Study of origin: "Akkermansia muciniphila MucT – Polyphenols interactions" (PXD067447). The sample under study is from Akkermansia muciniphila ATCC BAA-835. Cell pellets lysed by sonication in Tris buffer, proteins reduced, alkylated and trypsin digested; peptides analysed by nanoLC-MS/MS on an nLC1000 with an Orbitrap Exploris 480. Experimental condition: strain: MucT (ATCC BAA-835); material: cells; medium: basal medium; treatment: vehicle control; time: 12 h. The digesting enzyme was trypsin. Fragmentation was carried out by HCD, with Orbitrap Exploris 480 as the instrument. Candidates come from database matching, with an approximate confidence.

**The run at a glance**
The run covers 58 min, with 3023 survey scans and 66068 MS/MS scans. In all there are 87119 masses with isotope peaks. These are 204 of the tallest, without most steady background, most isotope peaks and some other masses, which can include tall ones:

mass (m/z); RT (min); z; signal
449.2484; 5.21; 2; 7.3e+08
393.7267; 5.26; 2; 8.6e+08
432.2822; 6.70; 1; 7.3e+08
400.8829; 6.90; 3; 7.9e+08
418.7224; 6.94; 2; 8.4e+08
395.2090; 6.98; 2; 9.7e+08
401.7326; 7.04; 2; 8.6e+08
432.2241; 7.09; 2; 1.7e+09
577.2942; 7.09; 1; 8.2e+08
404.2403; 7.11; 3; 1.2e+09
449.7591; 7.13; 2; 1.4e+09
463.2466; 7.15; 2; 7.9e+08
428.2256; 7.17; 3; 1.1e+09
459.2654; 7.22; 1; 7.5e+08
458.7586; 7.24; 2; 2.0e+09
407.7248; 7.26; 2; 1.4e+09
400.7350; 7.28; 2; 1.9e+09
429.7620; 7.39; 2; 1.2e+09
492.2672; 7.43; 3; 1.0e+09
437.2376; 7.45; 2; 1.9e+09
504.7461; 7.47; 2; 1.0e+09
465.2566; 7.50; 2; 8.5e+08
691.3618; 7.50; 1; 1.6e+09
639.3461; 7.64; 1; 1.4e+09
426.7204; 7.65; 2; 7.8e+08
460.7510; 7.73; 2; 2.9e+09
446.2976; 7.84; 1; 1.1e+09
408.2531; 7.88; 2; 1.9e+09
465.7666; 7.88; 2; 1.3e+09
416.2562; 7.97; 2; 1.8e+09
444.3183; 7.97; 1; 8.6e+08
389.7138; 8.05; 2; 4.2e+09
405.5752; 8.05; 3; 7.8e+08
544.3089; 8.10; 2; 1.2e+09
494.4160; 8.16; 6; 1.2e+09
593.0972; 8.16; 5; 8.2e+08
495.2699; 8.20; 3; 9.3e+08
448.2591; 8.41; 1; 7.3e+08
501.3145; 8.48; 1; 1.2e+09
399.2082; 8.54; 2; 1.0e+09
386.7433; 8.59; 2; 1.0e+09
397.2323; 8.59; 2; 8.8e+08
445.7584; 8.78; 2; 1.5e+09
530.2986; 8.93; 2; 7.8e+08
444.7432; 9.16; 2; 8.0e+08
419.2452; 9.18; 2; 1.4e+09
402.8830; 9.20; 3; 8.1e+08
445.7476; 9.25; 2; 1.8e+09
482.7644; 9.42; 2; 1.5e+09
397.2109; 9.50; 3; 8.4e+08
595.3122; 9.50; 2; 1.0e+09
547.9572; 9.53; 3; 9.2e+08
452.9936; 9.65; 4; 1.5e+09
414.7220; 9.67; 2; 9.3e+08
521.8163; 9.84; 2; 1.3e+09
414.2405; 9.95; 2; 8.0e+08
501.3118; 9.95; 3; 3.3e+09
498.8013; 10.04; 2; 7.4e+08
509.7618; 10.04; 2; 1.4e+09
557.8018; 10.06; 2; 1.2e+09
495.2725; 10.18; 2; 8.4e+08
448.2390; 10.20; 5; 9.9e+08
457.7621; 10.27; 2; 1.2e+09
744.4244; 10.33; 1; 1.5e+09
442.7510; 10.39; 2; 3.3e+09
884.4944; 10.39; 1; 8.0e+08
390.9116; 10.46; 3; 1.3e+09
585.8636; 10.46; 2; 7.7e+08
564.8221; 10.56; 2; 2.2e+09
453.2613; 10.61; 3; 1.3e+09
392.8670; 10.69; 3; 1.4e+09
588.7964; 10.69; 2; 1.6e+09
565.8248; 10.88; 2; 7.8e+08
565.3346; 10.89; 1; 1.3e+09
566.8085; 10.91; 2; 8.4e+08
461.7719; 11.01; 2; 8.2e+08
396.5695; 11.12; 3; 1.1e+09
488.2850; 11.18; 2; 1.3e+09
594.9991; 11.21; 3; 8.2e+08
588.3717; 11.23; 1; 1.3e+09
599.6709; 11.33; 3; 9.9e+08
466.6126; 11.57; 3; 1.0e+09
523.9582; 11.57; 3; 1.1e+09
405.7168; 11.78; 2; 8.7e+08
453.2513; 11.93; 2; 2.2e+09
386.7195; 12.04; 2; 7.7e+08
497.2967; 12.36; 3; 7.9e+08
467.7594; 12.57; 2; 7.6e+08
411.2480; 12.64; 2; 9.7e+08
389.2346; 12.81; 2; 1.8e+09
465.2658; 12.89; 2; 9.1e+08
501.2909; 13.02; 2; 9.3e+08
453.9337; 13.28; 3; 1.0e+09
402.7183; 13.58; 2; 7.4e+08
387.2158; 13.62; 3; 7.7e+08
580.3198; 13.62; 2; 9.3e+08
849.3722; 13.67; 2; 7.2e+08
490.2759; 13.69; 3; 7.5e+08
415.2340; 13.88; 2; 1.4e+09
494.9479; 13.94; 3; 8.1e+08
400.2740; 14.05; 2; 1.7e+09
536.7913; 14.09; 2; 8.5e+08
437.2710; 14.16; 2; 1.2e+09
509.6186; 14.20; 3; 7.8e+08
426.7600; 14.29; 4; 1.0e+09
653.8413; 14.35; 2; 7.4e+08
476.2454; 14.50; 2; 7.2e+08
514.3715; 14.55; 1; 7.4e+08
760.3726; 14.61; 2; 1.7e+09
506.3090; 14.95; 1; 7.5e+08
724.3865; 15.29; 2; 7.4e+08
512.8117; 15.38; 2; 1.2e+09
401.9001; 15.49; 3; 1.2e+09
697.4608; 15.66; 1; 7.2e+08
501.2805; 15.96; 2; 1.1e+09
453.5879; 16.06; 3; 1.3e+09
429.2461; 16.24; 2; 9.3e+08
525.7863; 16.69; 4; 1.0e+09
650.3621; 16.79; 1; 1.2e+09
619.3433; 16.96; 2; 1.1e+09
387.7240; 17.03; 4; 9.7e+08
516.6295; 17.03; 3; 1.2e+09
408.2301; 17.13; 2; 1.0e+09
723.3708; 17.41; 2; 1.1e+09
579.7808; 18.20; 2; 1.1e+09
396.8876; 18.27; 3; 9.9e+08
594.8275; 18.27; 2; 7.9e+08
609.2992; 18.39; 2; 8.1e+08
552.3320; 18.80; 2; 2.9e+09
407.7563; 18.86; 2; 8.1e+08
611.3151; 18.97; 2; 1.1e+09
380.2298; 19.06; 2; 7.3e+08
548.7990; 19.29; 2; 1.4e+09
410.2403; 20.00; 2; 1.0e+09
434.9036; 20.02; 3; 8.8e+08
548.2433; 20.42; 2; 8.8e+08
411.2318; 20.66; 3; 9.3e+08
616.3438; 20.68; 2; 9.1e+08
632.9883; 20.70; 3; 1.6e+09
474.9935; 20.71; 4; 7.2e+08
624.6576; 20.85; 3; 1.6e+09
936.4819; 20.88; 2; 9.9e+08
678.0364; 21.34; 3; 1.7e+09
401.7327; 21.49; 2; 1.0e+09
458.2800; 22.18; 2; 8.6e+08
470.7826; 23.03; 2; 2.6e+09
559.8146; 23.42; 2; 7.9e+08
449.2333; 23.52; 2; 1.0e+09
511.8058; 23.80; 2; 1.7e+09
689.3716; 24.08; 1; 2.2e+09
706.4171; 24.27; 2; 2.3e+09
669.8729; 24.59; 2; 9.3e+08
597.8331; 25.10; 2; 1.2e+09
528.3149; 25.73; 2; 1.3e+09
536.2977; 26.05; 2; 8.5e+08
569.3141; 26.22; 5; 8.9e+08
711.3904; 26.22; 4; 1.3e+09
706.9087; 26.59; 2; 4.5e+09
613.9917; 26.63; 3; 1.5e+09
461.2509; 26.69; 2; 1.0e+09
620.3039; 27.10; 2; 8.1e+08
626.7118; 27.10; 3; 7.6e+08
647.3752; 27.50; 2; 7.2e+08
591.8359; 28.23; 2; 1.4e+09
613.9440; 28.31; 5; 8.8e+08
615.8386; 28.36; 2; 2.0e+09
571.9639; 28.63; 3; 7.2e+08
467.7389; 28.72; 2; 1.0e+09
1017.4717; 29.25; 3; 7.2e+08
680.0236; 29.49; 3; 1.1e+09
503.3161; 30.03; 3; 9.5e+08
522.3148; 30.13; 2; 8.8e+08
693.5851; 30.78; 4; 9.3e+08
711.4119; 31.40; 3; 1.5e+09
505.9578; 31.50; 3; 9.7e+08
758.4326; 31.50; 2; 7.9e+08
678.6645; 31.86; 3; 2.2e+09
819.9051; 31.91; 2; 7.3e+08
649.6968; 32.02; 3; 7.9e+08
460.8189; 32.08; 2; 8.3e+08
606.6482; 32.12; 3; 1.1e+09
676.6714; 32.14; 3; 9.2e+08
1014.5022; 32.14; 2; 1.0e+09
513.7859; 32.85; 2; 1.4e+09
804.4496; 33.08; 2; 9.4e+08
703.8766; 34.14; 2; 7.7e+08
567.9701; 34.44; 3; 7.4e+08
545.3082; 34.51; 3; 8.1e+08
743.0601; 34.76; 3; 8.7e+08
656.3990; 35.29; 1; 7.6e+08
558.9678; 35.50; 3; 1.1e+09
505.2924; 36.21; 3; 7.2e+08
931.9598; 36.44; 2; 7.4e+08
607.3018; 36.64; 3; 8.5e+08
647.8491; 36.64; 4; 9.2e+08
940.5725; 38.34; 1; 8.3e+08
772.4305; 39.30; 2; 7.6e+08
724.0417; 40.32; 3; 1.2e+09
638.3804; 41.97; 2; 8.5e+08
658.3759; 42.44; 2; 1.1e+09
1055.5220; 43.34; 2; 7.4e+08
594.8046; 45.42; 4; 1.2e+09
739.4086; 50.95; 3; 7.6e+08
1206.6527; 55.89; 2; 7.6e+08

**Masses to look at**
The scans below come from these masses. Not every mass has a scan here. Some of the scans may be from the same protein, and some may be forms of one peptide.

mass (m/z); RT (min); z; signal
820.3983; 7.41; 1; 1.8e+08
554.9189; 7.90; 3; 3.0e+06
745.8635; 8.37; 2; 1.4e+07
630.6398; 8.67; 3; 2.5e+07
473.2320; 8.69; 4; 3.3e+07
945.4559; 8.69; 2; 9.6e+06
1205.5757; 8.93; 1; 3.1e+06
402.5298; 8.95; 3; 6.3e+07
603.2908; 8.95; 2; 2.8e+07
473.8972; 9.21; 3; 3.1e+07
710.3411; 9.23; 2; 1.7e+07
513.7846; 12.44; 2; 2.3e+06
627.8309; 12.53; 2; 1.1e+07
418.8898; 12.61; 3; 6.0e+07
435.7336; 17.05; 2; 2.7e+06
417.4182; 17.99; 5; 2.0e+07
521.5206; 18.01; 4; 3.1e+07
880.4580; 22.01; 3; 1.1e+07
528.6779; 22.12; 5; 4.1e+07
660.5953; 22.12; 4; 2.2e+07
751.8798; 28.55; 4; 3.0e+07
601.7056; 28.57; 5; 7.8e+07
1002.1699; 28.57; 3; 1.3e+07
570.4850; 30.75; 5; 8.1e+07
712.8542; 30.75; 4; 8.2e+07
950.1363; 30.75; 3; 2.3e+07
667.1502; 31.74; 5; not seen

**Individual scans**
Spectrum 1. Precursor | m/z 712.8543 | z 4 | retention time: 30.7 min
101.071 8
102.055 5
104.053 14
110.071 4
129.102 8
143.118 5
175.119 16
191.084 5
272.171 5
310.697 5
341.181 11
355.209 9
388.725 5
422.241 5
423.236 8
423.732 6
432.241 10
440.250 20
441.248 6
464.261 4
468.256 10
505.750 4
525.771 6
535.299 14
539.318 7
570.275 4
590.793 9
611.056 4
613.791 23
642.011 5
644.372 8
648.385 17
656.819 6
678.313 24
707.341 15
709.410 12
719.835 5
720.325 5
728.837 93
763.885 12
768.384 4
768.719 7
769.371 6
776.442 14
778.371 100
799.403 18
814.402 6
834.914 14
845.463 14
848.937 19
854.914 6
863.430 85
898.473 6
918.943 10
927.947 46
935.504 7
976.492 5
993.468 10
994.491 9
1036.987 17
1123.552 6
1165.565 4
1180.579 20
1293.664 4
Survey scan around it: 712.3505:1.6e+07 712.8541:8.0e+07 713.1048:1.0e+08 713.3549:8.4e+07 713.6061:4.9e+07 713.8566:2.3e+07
Explained peaks: 175.119 [y1 +R]; 709.410 [y5]; 355.209 [y5++]; 505.750 [y8++ +EGD]; 570.275 [y9++ +E]; 613.791 [y10++ +S]; 678.313 [y11++ +E]; 728.837 [y12++ +T]; 778.371 [y13++ +V]; 834.914 [y14++ +I]; 863.430 [y15++ +G]; 927.947 [y16++ +E]; 993.468 [y17++ +M]; 1036.987 [y18++ +S]; 464.261 [b4]; 535.299 [b5 +A]; 648.385 [b6 +L]; 776.442 [b7 +Q]; 388.725 [b7++]; 432.241 [b8++ +S]; 1123.552 [b10 +ME]; 1180.579 [b11 +G]; 590.793 [b11++]; 1293.664 [b12 +I]; 719.835 [y12-H2O++]; 720.325 [y12-NH3++]; 769.371 [y13-H2O++]; 854.914 [y15-NH3++]; 918.943 [y16-H2O++]; 845.463 [b8-H2O]; 423.236 [b8-H2O++]; 423.732 [b8-NH3++]; 101.071 [immonium Q]; 102.055 [immonium E]; 104.053 [immonium M]; 110.071 [immonium H]
Proposed sequence: LVHNALQSMEGIVTESEEGDSRYKR
Reliability: very strong
Protein: KH domain-containing protein (CXT95_09190, A0A2N8HZ16)

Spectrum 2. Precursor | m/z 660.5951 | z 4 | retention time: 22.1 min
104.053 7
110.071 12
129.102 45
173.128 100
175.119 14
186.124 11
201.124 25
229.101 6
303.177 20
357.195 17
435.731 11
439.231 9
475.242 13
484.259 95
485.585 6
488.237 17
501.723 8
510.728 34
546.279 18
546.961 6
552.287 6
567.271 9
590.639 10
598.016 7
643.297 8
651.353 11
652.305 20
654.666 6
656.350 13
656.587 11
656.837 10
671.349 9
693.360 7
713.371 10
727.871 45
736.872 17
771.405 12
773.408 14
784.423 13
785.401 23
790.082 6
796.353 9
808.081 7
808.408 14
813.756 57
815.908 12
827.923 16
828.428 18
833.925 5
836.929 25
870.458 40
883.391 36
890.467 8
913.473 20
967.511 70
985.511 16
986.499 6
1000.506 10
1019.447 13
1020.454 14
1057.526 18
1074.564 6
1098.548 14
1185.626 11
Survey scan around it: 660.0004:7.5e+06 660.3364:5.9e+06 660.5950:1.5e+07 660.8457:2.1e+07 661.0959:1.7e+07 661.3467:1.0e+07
Explained peaks: 175.119 [y1 +R]; 475.242 [y3 +YH]; 546.279 [y4 +A]; 773.408 [y6 +LN]; 870.458 [y7 +P]; 435.731 [y7++]; 967.511 [y8 +P]; 484.259 [y8++]; 1098.548 [y9 +M]; 727.871 [y12++ +PMK]; 485.585 [y12+++]; 790.082 [y20+++]; 813.756 [y21+++ +A]; 201.124 [b2 +SL]; 784.423 [b7]; 913.473 [b8 +E]; 1000.506 [b9 +S]; 1057.526 [b10 +G]; 1185.626 [b11 +K]; 771.405 [b14++ +PMK]; 836.929 [b15++ +M]; 590.639 [b16+++ +P]; 643.297 [y5-NH3]; 827.923 [b15-H2O++]; 1074.564 [b20-NH3++]; 173.128 [a2]; 186.124 [GK internal]; 229.101 [PM internal]; 357.195 [KPM internal]; 488.237 [PMKM internal]; 104.053 [immonium M]; 110.071 [immonium H]; 828.428 [b15-H2O++ iso1]
Proposed sequence: SLAERVQESGKPMKMPPLNAYHR
Reliability: very strong
Protein: KH domain-containing protein (CXT95_09190, A0A2N8HZ16)

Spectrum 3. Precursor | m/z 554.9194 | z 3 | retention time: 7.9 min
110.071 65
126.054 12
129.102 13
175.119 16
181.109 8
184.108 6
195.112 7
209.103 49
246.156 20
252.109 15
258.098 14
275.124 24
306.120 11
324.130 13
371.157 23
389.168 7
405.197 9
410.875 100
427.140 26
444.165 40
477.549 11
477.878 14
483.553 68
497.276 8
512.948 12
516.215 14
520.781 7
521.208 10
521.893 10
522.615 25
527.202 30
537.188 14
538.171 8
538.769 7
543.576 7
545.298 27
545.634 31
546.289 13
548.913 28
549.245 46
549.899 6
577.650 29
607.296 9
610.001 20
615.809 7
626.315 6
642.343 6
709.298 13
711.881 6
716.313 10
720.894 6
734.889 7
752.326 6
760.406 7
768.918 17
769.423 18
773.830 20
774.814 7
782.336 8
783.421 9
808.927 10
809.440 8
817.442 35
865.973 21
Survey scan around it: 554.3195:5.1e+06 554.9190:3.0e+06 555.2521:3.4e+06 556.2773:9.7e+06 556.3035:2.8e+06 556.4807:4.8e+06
Explained peaks: 175.119 [y1 +R]; 246.156 [y2 +A]; 615.809 [y9++]; 483.553 [y11+++ +CD]; 782.336 [y12++ +D]; 521.893 [y12+++]; 709.298 [b11++]; 538.769 [y8-NH3++]; 607.296 [y9-NH3++]; 716.313 [y11-NH3++]; 773.830 [y12-NH3++]; 548.913 [prec-H2O+++]; 549.245 [prec-NH3+++]; 110.071 [immonium H]
Proposed sequence: VDCDHYRERNEAR
Reliability: strong
Protein: KH domain-containing protein (CXT95_09190, A0A2N8HZ16)

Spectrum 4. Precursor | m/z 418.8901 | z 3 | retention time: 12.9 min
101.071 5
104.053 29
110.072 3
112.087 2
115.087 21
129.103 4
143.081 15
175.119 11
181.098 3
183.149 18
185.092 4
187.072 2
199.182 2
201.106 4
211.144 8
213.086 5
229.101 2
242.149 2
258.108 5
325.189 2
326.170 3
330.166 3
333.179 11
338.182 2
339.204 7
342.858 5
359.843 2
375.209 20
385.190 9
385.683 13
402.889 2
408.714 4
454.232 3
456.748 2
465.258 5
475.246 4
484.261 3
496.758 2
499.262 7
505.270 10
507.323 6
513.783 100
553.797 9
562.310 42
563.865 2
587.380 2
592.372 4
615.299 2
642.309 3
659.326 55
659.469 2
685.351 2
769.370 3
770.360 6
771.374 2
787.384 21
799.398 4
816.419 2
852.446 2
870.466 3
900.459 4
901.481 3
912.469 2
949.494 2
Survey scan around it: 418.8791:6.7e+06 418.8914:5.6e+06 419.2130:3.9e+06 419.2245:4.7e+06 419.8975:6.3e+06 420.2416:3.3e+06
Explained peaks: 175.119 [y1 +R]; 816.419 [y6]; 408.714 [y6++]; 465.258 [y7++ +L]; 513.783 [y8++ +P]; 342.858 [y8+++]; 562.310 [y9++ +P]; 375.209 [y9+++]; 229.101 [b2 +MP]; 787.384 [b7]; 685.351 [y5-NH3]; 799.398 [y6-NH3]; 456.748 [y7-NH3++]; 505.270 [y8-NH3++]; 553.797 [y9-NH3++]; 769.370 [b7-H2O]; 770.360 [b7-NH3]; 201.106 [a2]; 183.149 [PL-CO internal]; 211.144 [PL internal]; 325.189 [PLN internal]; 104.053 [immonium M]; 110.072 [immonium H]; 112.087 [immonium R-NH3]
Proposed sequence: MPPLNAYHRR
Reliability: very strong
Protein: KH domain-containing protein (CXT95_09190, A0A2N8HZ16)

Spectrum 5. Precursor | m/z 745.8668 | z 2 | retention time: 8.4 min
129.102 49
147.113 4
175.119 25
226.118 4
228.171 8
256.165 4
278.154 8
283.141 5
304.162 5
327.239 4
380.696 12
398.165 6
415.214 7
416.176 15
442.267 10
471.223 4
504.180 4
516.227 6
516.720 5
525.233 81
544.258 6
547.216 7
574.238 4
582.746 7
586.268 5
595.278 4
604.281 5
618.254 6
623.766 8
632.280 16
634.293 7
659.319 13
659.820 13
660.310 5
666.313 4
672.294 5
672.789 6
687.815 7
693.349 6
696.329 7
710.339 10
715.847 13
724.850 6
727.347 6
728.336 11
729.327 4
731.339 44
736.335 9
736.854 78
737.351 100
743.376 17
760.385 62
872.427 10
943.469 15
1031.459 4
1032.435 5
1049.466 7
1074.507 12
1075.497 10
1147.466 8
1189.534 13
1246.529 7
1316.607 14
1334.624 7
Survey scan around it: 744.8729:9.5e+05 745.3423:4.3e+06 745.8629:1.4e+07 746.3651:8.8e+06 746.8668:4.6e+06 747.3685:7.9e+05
Explained peaks: 175.119 [y1 +R]; 304.162 [y2 +E]; 760.385 [y5 +HYR]; 380.696 [y5++]; 1049.466 [y7 +C(pam)D]; 525.233 [y7++]; 582.746 [y8++ +D]; 632.280 [y9++ +V]; 696.329 [y10++ +K]; 228.171 [b2 +VK]; 327.239 [b3 +V]; 442.267 [b4 +D]; 731.339 [b6 +C(pam)D]; 1031.459 [b8 +HY]; 1316.607 [b10 +RE]; 1032.435 [y7-NH3]; 516.720 [y7-NH3++]; 1147.466 [y8-NH3]; 574.238 [y8-NH3++]; 1246.529 [y9-NH3]; 623.766 [y9-NH3++]; 687.815 [y10-NH3++]; 736.854 [prec-H2O++]; 737.351 [prec-NH3++]; 504.180 [VDC(pam)D internal]
Proposed sequence: VKVDC(pam)DHYRER
Reliability: moderate
Protein: KH domain-containing protein (CXT95_09190, A0A2N8HZ16), if the peptide is right

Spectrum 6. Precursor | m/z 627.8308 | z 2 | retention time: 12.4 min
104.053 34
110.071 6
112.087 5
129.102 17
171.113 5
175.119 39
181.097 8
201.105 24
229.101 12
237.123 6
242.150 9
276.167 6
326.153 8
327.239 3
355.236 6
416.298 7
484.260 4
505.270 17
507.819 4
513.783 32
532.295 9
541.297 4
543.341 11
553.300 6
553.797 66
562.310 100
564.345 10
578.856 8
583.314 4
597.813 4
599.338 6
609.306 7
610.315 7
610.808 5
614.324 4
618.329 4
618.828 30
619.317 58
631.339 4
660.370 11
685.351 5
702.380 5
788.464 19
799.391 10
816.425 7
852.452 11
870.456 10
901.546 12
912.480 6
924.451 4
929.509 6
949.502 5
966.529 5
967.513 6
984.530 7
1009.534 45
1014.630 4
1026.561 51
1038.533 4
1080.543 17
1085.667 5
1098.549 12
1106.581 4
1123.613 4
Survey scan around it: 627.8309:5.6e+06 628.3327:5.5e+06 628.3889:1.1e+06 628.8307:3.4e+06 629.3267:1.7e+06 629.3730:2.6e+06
Same neutral mass as scan 4, at another charge and at about the same time. The peaks in common include that scan's b2, y1, y6, y8++ and y9++.
Explained peaks: 175.119 [y1 +R]; 631.339 [y4 +YHR]; 702.380 [y5 +A]; 816.425 [y6 +N]; 929.509 [y7 +L]; 1026.561 [y8 +P]; 513.783 [y8++]; 1123.613 [y9 +P]; 562.310 [y9++]; 229.101 [b2 +MP]; 326.153 [b3 +P]; 1080.543 [b9]; 685.351 [y5-NH3]; 799.391 [y6-NH3]; 912.480 [y7-NH3]; 1009.534 [y8-NH3]; 505.270 [y8-NH3++]; 1106.581 [y9-NH3]; 553.797 [y9-NH3++]; 201.105 [a2]; 618.828 [prec-H2O++]; 619.317 [prec-NH3++]; 104.053 [immonium M]; 110.071 [immonium H]; 112.087 [immonium R-NH3]
Proposed sequence: MPPLNAYHRR
Reliability: very strong
Protein: KH domain-containing protein (CXT95_09190, A0A2N8HZ16)

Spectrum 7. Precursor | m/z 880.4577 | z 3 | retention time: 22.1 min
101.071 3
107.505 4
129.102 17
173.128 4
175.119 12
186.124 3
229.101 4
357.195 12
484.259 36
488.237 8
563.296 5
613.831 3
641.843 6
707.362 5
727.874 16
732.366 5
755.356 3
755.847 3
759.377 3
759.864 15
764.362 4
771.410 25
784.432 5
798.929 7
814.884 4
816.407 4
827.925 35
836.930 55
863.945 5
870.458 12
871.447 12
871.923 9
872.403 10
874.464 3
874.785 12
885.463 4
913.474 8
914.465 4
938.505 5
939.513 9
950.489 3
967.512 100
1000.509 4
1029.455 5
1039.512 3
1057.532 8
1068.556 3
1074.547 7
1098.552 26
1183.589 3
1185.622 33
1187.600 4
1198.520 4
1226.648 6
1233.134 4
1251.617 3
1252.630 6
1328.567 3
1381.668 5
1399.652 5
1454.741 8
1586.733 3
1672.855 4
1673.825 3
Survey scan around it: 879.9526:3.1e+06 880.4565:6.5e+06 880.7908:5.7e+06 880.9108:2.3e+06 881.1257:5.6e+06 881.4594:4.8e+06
Same neutral mass as scan 2, at another charge and at about the same time. The peaks in common include that scan's b14++, b15++, y1, y7, y8, y8++, y9 and y12++.
Explained peaks: 175.119 [y1 +R]; 870.458 [y7]; 967.512 [y8 +P]; 484.259 [y8++]; 1098.552 [y9 +M]; 1226.648 [y10 +K]; 613.831 [y10++]; 1454.741 [y12 +PM]; 727.874 [y12++]; 863.945 [y15++ +SGK]; 784.432 [b7]; 913.474 [b8 +E]; 1000.509 [b9 +S]; 1057.532 [b10 +G]; 1185.622 [b11 +K]; 641.843 [b12++ +P]; 707.362 [b13++ +M]; 771.410 [b14++ +K]; 1672.855 [b15 +M]; 836.930 [b15++]; 885.463 [b16++ +P]; 1233.134 [b22++]; 950.489 [y8-NH3]; 1039.512 [b10-H2O]; 827.925 [b15-H2O++]; 1074.547 [b20-NH3++]; 173.128 [a2]; 874.785 [prec-NH3+++]; 186.124 [GK internal]; 229.101 [PM internal]; 357.195 [KPM internal]; 488.237 [PMKM internal]; 101.071 [immonium Q]
Proposed sequence: SLAERVQESGKPMKMPPLNAYHR
Reliability: very strong
Protein: KH domain-containing protein (CXT95_09190, A0A2N8HZ16)

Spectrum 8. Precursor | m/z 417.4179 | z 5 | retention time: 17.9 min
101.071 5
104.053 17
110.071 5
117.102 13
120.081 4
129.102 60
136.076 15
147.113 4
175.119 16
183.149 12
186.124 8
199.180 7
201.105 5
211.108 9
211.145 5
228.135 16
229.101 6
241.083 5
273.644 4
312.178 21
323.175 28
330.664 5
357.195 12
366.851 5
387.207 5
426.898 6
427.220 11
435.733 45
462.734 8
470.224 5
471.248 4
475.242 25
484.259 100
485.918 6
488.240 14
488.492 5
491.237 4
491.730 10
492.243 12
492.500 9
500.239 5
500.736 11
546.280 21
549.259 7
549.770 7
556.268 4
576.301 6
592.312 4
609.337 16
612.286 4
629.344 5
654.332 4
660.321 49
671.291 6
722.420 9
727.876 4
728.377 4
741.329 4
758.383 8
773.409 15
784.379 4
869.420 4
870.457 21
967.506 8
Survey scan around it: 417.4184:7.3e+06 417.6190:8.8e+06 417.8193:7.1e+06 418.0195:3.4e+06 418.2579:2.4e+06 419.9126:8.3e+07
Against scan 7, this peptide measures about 556.30 Da lighter. Recurring here: that scan's y1, y7, y8, y8++ and y12++. Moved by the same mass: that scan's b7 to 228.135 (b2 here).
Explained peaks: 175.119 [y1 +R]; 312.178 [y2 +H]; 475.242 [y3 +Y]; 546.280 [y4 +A]; 273.644 [y4++]; 660.321 [y5 +N]; 330.664 [y5++]; 773.409 [y6 +L]; 387.207 [y6++]; 870.457 [y7 +P]; 435.733 [y7++]; 967.506 [y8 +P]; 484.259 [y8++]; 323.175 [y8+++]; 727.876 [y12++]; 576.301 [y15+++ +SGK]; 228.135 [b2 +VQ]; 427.220 [y7-NH3++]; 211.108 [b2-NH3]; 183.149 [PL-CO internal]; 186.124 [GK internal]; 201.105 [PM-CO internal]; 211.145 [PL internal]; 229.101 [PM internal]; 357.195 [KPM internal]; 488.240 [PMKM internal]; 101.071 [immonium Q]; 104.053 [immonium M]; 110.071 [immonium H]; 136.076 [immonium Y]; 728.377 [y12++ iso1]
Proposed sequence: VQESGKPMKMPPLNAYHR
Reliability: very strong
Protein: KH domain-containing protein (CXT95_09190, A0A2N8HZ16)

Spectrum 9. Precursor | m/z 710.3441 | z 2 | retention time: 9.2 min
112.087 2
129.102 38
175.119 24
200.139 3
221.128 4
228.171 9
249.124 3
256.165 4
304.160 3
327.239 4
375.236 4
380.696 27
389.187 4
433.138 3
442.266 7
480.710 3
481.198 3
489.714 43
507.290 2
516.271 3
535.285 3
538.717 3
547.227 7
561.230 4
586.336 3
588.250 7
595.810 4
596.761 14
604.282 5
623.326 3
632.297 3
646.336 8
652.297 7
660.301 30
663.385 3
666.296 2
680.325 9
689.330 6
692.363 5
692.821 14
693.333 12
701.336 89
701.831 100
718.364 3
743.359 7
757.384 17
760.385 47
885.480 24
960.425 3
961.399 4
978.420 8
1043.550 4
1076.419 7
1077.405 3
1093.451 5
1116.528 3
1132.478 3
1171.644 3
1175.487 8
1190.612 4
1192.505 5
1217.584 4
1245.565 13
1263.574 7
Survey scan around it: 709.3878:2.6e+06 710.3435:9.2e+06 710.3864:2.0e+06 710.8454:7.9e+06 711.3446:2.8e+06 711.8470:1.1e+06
Explained peaks: 175.119 [y1 +R]; 304.160 [y2 +E]; 623.326 [y4 +YR]; 760.385 [y5 +H]; 380.696 [y5++]; 978.420 [y7 +CD]; 489.714 [y7++]; 1093.451 [y8 +D]; 547.227 [y8++]; 1192.505 [y9 +V]; 596.761 [y9++]; 228.171 [b2 +VK]; 327.239 [b3 +V]; 442.266 [b4 +D]; 660.301 [b6 +CD]; 960.425 [b8 +HY]; 480.710 [b8++]; 1116.528 [b9 +R]; 1245.565 [b10 +E]; 743.359 [y5-NH3]; 961.399 [y7-NH3]; 481.198 [y7-NH3++]; 1076.419 [y8-NH3]; 538.717 [y8-NH3++]; 1175.487 [y9-NH3]; 588.250 [y9-NH3++]; 652.297 [y10-NH3++]; 701.336 [prec-H2O++]; 701.831 [prec-NH3++]; 433.138 [VDCD internal]; 112.087 [immonium R-NH3]
Proposed sequence: VKVDCDHYRER
Reliability: very strong
Protein: KH domain-containing protein (CXT95_09190, A0A2N8HZ16)

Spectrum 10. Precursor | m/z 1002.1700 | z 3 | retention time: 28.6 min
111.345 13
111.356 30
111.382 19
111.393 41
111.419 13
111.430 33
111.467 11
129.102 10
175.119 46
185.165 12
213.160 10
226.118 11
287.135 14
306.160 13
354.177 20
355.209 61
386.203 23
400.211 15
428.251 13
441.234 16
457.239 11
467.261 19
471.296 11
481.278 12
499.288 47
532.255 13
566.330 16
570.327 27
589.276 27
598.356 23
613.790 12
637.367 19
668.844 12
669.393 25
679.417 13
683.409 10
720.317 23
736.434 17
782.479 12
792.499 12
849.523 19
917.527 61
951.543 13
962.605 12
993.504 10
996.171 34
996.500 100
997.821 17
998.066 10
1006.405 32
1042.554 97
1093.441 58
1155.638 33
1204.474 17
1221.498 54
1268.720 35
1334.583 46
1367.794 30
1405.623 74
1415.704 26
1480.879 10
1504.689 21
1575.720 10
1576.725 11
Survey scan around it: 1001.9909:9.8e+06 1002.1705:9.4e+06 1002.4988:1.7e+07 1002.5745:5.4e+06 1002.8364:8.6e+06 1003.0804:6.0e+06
Relative to scan 1, this peptide measures about 156.10 Da heavier. Recurring here: scan 1's y1, y5++ and y10++. Shifted by that mass, divided by the ion's charge: scan 1's b11++ to 668.844 (b12++ here).
Explained peaks: 175.119 [y1 +R]; 355.209 [y5++]; 441.234 [y7++ +GD]; 613.790 [y10++ +SEE]; 668.844 [b12++]; 1415.704 [b25++]; 720.317 [y12-NH3++]; 996.171 [prec-H2O+++]; 996.500 [prec-NH3+++]
Proposed sequence: RLVHNALQSMEGIVTESEEGDSRYKR
Reliability: weak
Protein: KH domain-containing protein (CXT95_09190, A0A2N8HZ16), if the peptide is right
Looks chimeric with: VAPQQIVIIPVTPKEESR/2 at m/z 1002.58, with 637.367 [b6]; 736.434 [b7]; 849.523 [b8]; 962.605 [b9]; 1042.554 [y9]; 1155.638 [y10]; 1268.720 [y11]; 1367.794 [y12]; 1480.879 [y13]

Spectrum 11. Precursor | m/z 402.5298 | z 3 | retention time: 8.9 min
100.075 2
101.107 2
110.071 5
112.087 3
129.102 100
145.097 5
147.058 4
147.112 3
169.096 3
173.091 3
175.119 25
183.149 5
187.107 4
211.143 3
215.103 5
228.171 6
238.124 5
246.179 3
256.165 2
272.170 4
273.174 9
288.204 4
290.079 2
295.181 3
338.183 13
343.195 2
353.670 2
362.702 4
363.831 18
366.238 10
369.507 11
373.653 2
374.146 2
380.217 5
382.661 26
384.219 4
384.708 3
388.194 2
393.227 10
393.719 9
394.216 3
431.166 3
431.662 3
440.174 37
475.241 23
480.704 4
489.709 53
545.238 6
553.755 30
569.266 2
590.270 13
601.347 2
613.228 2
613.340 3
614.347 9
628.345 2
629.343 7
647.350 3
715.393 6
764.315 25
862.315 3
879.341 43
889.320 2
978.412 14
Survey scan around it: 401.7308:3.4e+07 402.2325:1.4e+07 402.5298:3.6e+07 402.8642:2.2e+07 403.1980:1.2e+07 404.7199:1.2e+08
Compared with scan 9, the neutral mass is about 214.11 Da lighter. Shared peaks include that scan's b2 and y1. Shifted by that mass, divided by the ion's charge: that scan's y7 to 764.315 (y5 here), y7++ to 382.661 (y5++ here), y8 to 879.341 (y6 here), y8++ to 440.174 (y6++ here), y9 to 978.412 (y7 here).
Explained peaks: 175.119 [y1 +R]; 338.183 [y2 +Y]; 475.241 [y3 +H]; 238.124 [y3++]; 590.270 [y4 +D]; 764.315 [y5 +C(pam)]; 382.661 [y5++]; 879.341 [y6 +D]; 440.174 [y6++]; 978.412 [y7 +V]; 489.709 [y7++]; 553.755 [y8++ +K]; 369.507 [y8+++]; 228.171 [b2 +VK]; 373.653 [y5-H2O++]; 374.146 [y5-NH3++]; 862.315 [y6-NH3]; 431.166 [y6-H2O++]; 431.662 [y6-NH3++]; 480.704 [y7-H2O++]; 545.238 [y8-NH3++]; 211.143 [b2-NH3]; 187.107 [VD-CO internal]; 215.103 [VD internal]; 290.079 [DC(pam) internal]; 101.107 [immonium K]; 110.071 [immonium H]; 112.087 [immonium R-NH3]
Proposed sequence: VKVDC(pam)DHYR
Reliability: strong
Protein: KH domain-containing protein (CXT95_09190, A0A2N8HZ16)

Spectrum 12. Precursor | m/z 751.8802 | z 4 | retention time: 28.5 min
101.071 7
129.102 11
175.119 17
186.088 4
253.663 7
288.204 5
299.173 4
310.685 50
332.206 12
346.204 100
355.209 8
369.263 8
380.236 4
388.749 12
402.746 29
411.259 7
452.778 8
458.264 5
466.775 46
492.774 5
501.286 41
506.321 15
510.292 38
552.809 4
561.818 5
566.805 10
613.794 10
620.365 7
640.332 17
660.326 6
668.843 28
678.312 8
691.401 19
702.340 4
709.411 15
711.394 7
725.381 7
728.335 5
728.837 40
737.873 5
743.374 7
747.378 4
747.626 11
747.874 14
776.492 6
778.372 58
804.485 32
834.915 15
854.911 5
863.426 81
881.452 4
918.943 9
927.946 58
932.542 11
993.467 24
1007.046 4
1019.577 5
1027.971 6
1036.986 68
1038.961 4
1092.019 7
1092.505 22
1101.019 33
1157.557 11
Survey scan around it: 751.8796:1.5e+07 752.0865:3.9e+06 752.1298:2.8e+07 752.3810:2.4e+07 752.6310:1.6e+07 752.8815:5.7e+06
Compared with scan 1, this peptide measures about 156.10 Da heavier. Recurring here: scan 1's y11++, y12++, y13++, y14++, y15++, y16++, y17++ and y18++. Shifted by that mass, divided by the ion's charge: scan 1's b4 to 620.365 (b5 here), b5 to 691.401 (b6 here), b6 to 804.485 (b7 here), b7 to 932.542 (b8 here), b7++ to 466.775 (b8++ here).
Explained peaks: 175.119 [y1 +R]; 709.411 [y5]; 355.209 [y5++]; 881.452 [y7 +GD]; 613.794 [y10++ +SEE]; 678.312 [y11++ +E]; 728.837 [y12++ +T]; 778.372 [y13++ +V]; 834.915 [y14++ +I]; 863.426 [y15++ +G]; 927.946 [y16++ +E]; 993.467 [y17++ +M]; 1036.986 [y18++ +S]; 1101.019 [y19++ +Q]; 1157.557 [y20++ +L]; 369.263 [b3 +RLV]; 506.321 [b4 +H]; 253.663 [b4++]; 620.365 [b5 +N]; 310.685 [b5++]; 691.401 [b6 +A]; 346.204 [b6++]; 804.485 [b7 +L]; 402.746 [b7++]; 932.542 [b8 +Q]; 466.775 [b8++]; 1019.577 [b9 +S]; 510.292 [b9++]; 640.332 [b11++ +ME]; 668.843 [b12++ +G]; 725.381 [b13++ +I]; 854.911 [y15-NH3++]; 918.943 [y16-H2O++]; 1027.971 [y18-H2O++]; 1092.505 [y19-NH3++]; 458.264 [b8-NH3++]; 501.286 [b9-H2O++]; 566.805 [b10-H2O++]; 660.326 [b12-NH3++]; 776.492 [a7]; 747.378 [prec-H2O++++]; 747.626 [prec-NH3++++]; 186.088 [NA internal]; 299.173 [NAL internal]; 101.071 [immonium Q]; 747.874 [prec-NH3++++ iso1]
Proposed sequence: RLVHNALQSMEGIVTESEEGDSRYKR
Reliability: very strong
Protein: KH domain-containing protein (CXT95_09190, A0A2N8HZ16)

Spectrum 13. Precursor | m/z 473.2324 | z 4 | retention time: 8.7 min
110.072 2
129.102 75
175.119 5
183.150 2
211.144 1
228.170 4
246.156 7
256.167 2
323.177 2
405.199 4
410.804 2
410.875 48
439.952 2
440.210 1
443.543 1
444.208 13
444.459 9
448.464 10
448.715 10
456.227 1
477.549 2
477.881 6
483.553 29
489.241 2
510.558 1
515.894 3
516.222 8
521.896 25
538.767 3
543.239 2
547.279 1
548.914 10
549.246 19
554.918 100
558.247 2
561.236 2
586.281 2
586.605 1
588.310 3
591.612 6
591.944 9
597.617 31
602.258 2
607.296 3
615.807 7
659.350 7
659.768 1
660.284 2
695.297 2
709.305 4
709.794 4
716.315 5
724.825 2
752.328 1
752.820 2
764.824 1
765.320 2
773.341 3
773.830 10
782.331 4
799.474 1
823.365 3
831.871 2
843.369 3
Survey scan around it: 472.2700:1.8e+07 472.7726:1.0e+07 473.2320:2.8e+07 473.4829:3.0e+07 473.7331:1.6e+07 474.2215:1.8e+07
Relative to scan 3, this peptide measures about 227.16 Da heavier. The peaks in common include scan 3's y1, y2, y9++, y11+++ and y12+++.
Explained peaks: 175.119 [y1 +R]; 246.156 [y2 +A]; 489.241 [y4 +NE]; 323.177 [y5++ +R]; 547.279 [y8++ +YRE]; 615.807 [y9++ +H]; 410.875 [y9+++]; 724.825 [y11++ +CD]; 483.553 [y11+++]; 521.896 [y12+++ +D]; 831.871 [y13++ +V]; 554.918 [y13+++]; 597.617 [y14+++ +K]; 448.464 [y14++++]; 228.170 [b2 +VK]; 538.767 [y8-NH3++]; 607.296 [y9-NH3++]; 716.315 [y11-NH3++]; 773.341 [y12-H2O++]; 773.830 [y12-NH3++]; 823.365 [y13-NH3++]; 211.144 [b2-NH3]; 110.072 [immonium H]; 448.715 [y14++++ iso1]
Proposed sequence: VKVDCDHYRERNEAR
Reliability: very strong
Protein: KH domain-containing protein (CXT95_09190, A0A2N8HZ16)

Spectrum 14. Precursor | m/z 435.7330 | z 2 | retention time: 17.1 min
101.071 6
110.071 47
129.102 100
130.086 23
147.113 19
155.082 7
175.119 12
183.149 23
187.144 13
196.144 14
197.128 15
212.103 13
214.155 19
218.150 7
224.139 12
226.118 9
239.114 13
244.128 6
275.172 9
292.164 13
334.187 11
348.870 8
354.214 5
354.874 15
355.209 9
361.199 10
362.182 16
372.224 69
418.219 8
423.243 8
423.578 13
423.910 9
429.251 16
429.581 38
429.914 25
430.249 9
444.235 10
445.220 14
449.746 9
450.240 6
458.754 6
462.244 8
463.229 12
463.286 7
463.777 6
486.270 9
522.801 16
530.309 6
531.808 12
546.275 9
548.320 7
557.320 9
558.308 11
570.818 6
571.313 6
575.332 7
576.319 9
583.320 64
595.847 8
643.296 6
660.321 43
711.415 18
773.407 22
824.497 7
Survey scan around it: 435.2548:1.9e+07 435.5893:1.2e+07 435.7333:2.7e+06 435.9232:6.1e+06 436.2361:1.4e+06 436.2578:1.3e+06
Against scan 8, the neutral mass is about 1212.60 Da lighter. Recurring here: that scan's y1, y4, y5 and y6.
Explained peaks: 175.119 [y1 +R]; 546.275 [y4 +AYH]; 660.321 [y5 +N]; 773.407 [y6 +L]; 643.296 [y5-NH3]; 183.149 [a2]; 110.071 [immonium H]
Proposed sequence: PLNAYHR
Reliability: moderate
Protein: KH domain-containing protein (CXT95_09190, A0A2N8HZ16), if the peptide is right

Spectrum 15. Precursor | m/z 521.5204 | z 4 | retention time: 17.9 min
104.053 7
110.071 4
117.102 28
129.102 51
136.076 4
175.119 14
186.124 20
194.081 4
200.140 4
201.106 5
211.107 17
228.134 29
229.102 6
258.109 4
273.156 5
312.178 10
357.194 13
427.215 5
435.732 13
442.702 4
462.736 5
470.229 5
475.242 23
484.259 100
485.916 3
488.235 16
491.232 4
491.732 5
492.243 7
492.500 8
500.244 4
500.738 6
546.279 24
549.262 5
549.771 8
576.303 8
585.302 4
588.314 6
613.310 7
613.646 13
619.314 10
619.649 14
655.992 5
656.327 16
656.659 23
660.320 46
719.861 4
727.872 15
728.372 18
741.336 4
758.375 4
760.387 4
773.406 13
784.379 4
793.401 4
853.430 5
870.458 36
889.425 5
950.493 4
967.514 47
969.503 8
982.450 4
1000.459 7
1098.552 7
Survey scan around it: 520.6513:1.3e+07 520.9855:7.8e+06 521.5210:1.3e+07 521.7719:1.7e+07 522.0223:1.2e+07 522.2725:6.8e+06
Same neutral mass as scan 8, at another charge and at about the same time. The peaks in common include scan 8's y5, y6, y7, y7++, y8, y8++, y12++ and y15+++.
Explained peaks: 175.119 [y1 +R]; 312.178 [y2 +H]; 475.242 [y3 +Y]; 546.279 [y4 +A]; 660.320 [y5 +N]; 773.406 [y6 +L]; 870.458 [y7 +P]; 435.732 [y7++]; 967.514 [y8 +P]; 484.259 [y8++]; 1098.552 [y9 +M]; 727.872 [y12++ +PMK]; 576.303 [y15+++ +SGK]; 619.314 [y16+++ +E]; 228.134 [b2 +VQ]; 853.430 [y7-NH3]; 427.215 [y7-NH3++]; 950.493 [y8-NH3]; 211.107 [b2-NH3]; 760.387 [b14-H2O++]; 200.140 [a2]; 186.124 [GK internal]; 201.106 [PM-CO internal]; 229.102 [PM internal]; 258.109 [QE internal]; 273.156 [SGK internal]; 357.194 [KPM internal]; 488.235 [PMKM internal]; 104.053 [immonium M]; 110.071 [immonium H]; 136.076 [immonium Y]; 619.649 [y16+++ iso1]; 728.372 [y12++ iso1]
Proposed sequence: VQESGKPMKMPPLNAYHR
Reliability: very strong
Protein: KH domain-containing protein (CXT95_09190, A0A2N8HZ16)

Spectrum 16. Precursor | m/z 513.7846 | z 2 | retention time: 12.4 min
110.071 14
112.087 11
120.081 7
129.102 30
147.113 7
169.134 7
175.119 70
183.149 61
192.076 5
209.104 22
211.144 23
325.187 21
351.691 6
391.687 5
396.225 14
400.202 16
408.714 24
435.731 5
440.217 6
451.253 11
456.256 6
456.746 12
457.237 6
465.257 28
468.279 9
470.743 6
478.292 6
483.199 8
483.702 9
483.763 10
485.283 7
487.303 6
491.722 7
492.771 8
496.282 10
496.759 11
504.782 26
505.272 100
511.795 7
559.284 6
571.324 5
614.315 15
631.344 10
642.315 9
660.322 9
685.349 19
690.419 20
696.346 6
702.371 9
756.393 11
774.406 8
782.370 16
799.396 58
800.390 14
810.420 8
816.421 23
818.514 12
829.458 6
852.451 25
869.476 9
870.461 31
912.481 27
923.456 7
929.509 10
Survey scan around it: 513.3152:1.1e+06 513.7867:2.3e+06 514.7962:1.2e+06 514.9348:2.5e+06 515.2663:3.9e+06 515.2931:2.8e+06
Against scan 6, the neutral mass is about 228.09 Da lighter. Recurring here: scan 6's y1, y4, y5, y6 and y7. Moved by the same mass: scan 6's b9 to 852.451 (b7 here).
Explained peaks: 175.119 [y1 +R]; 468.279 [y3 +HR]; 631.344 [y4 +Y]; 702.371 [y5 +A]; 351.691 [y5++]; 816.421 [y6 +N]; 408.714 [y6++]; 929.509 [y7 +L]; 465.257 [y7++]; 211.144 [b2 +PL]; 325.187 [b3 +N]; 396.225 [b4 +A]; 559.284 [b5 +Y]; 696.346 [b6 +H]; 852.451 [b7 +R]; 451.253 [y3-NH3]; 614.315 [y4-NH3]; 685.349 [y5-NH3]; 799.396 [y6-NH3]; 400.202 [y6-NH3++]; 912.481 [y7-NH3]; 456.746 [y7-NH3++]; 183.149 [a2]; 504.782 [prec-H2O++]; 505.272 [prec-NH3++]; 110.071 [immonium H]; 112.087 [immonium R-NH3]
Proposed sequence: PLNAYHRR
Reliability: very strong
Protein: KH domain-containing protein (CXT95_09190, A0A2N8HZ16)

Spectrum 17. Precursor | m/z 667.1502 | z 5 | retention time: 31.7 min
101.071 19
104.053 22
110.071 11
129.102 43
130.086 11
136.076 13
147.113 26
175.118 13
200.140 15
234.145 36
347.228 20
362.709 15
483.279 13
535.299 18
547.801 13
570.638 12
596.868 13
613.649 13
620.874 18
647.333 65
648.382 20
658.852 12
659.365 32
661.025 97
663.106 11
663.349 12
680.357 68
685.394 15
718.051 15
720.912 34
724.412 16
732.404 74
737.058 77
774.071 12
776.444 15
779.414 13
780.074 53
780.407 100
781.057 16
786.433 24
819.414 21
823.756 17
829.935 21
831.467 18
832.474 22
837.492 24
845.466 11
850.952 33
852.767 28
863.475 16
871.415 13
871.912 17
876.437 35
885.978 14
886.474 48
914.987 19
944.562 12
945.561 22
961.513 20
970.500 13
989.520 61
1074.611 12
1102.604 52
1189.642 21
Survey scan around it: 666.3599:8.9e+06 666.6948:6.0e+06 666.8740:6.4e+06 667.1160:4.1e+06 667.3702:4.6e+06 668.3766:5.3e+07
Against scan 1, the neutral mass is about 483.33 Da heavier. Shared peaks include scan 1's b5, b6, b7 and y1. Moved by the same mass, divided by the ion's charge: that scan's y5++ to 596.868 (y9++ here), y12++ to 970.500 (y16++ here).
Explained peaks: 175.118 [y1 +R]; 596.868 [y9++]; 570.638 [y14+++]; 613.649 [y15+++ +E]; 970.500 [y16++ +T]; 680.357 [y17+++ +V]; 718.051 [y18+++ +I]; 737.058 [y19+++ +G]; 780.074 [y20+++ +E]; 823.756 [y21+++ +M]; 852.767 [y22+++ +S]; 535.299 [b5]; 648.382 [b6 +L]; 776.444 [b7 +Q]; 863.475 [b8 +S]; 647.333 [b12++]; 845.466 [b8-H2O]; 101.071 [immonium Q]; 104.053 [immonium M]; 110.071 [immonium H]; 136.076 [immonium Y]; 780.407 [y20+++ iso1]
Proposed sequence: LVHNALQSMEGIVTESEEGDSRYKRITIR
Reliability: strong
Protein: KH domain-containing protein (CXT95_09190, A0A2N8HZ16)

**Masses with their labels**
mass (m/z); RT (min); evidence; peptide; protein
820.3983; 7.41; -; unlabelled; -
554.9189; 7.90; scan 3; VDCDHYRERNEAR; KH domain-containing protein (A0A2N8HZ16)
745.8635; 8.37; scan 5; VKVDC(pam)DHYRER (uncertain); KH domain-containing protein (A0A2N8HZ16), if the peptide is right
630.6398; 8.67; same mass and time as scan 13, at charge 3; VKVDCDHYRERNEAR; KH domain-containing protein (A0A2N8HZ16)
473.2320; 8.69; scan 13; VKVDCDHYRERNEAR; KH domain-containing protein (A0A2N8HZ16)
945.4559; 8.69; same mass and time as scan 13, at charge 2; VKVDCDHYRERNEAR; KH domain-containing protein (A0A2N8HZ16)
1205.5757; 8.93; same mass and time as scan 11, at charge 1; VKVDC(pam)DHYR; KH domain-containing protein (A0A2N8HZ16)
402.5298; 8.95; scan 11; VKVDC(pam)DHYR; KH domain-containing protein (A0A2N8HZ16)
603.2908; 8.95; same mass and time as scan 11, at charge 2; VKVDC(pam)DHYR; KH domain-containing protein (A0A2N8HZ16)
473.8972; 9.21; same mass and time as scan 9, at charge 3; VKVDCDHYRER; KH domain-containing protein (A0A2N8HZ16)
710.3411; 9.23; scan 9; VKVDCDHYRER; KH domain-containing protein (A0A2N8HZ16)
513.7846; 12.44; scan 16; PLNAYHRR; KH domain-containing protein (A0A2N8HZ16)
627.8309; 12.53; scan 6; MPPLNAYHRR; KH domain-containing protein (A0A2N8HZ16)
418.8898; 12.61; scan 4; MPPLNAYHRR; KH domain-containing protein (A0A2N8HZ16)
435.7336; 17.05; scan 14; PLNAYHR (uncertain); KH domain-containing protein (A0A2N8HZ16), if the peptide is right
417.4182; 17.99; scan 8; VQESGKPMKMPPLNAYHR; KH domain-containing protein (A0A2N8HZ16)
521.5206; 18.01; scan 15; VQESGKPMKMPPLNAYHR; KH domain-containing protein (A0A2N8HZ16)
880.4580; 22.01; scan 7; SLAERVQESGKPMKMPPLNAYHR; KH domain-containing protein (A0A2N8HZ16)
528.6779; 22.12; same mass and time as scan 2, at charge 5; SLAERVQESGKPMKMPPLNAYHR; KH domain-containing protein (A0A2N8HZ16)
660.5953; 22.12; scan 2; SLAERVQESGKPMKMPPLNAYHR; KH domain-containing protein (A0A2N8HZ16)
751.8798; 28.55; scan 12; RLVHNALQSMEGIVTESEEGDSRYKR; KH domain-containing protein (A0A2N8HZ16)
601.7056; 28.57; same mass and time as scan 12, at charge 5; RLVHNALQSMEGIVTESEEGDSRYKR; KH domain-containing protein (A0A2N8HZ16)
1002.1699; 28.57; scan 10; RLVHNALQSMEGIVTESEEGDSRYKR (uncertain); KH domain-containing protein (A0A2N8HZ16), if the peptide is right
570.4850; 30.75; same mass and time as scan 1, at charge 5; LVHNALQSMEGIVTESEEGDSRYKR; KH domain-containing protein (A0A2N8HZ16)
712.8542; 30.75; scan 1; LVHNALQSMEGIVTESEEGDSRYKR; KH domain-containing protein (A0A2N8HZ16)
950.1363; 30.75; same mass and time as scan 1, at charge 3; LVHNALQSMEGIVTESEEGDSRYKR; KH domain-containing protein (A0A2N8HZ16)
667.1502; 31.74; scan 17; LVHNALQSMEGIVTESEEGDSRYKRITIR; KH domain-containing protein (A0A2N8HZ16)

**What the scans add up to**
- Scans 1, 2, 3, 4, 6, 7, 8, 9, 11, 12, 13, 15, 16 and 17: 11 peptides of KH domain-containing protein (CXT95_09190, A0A2N8HZ16). These scans cover residues 74-88 and 95-147 of its 149 residues. Scans 5, 10 and 14 may belong here too.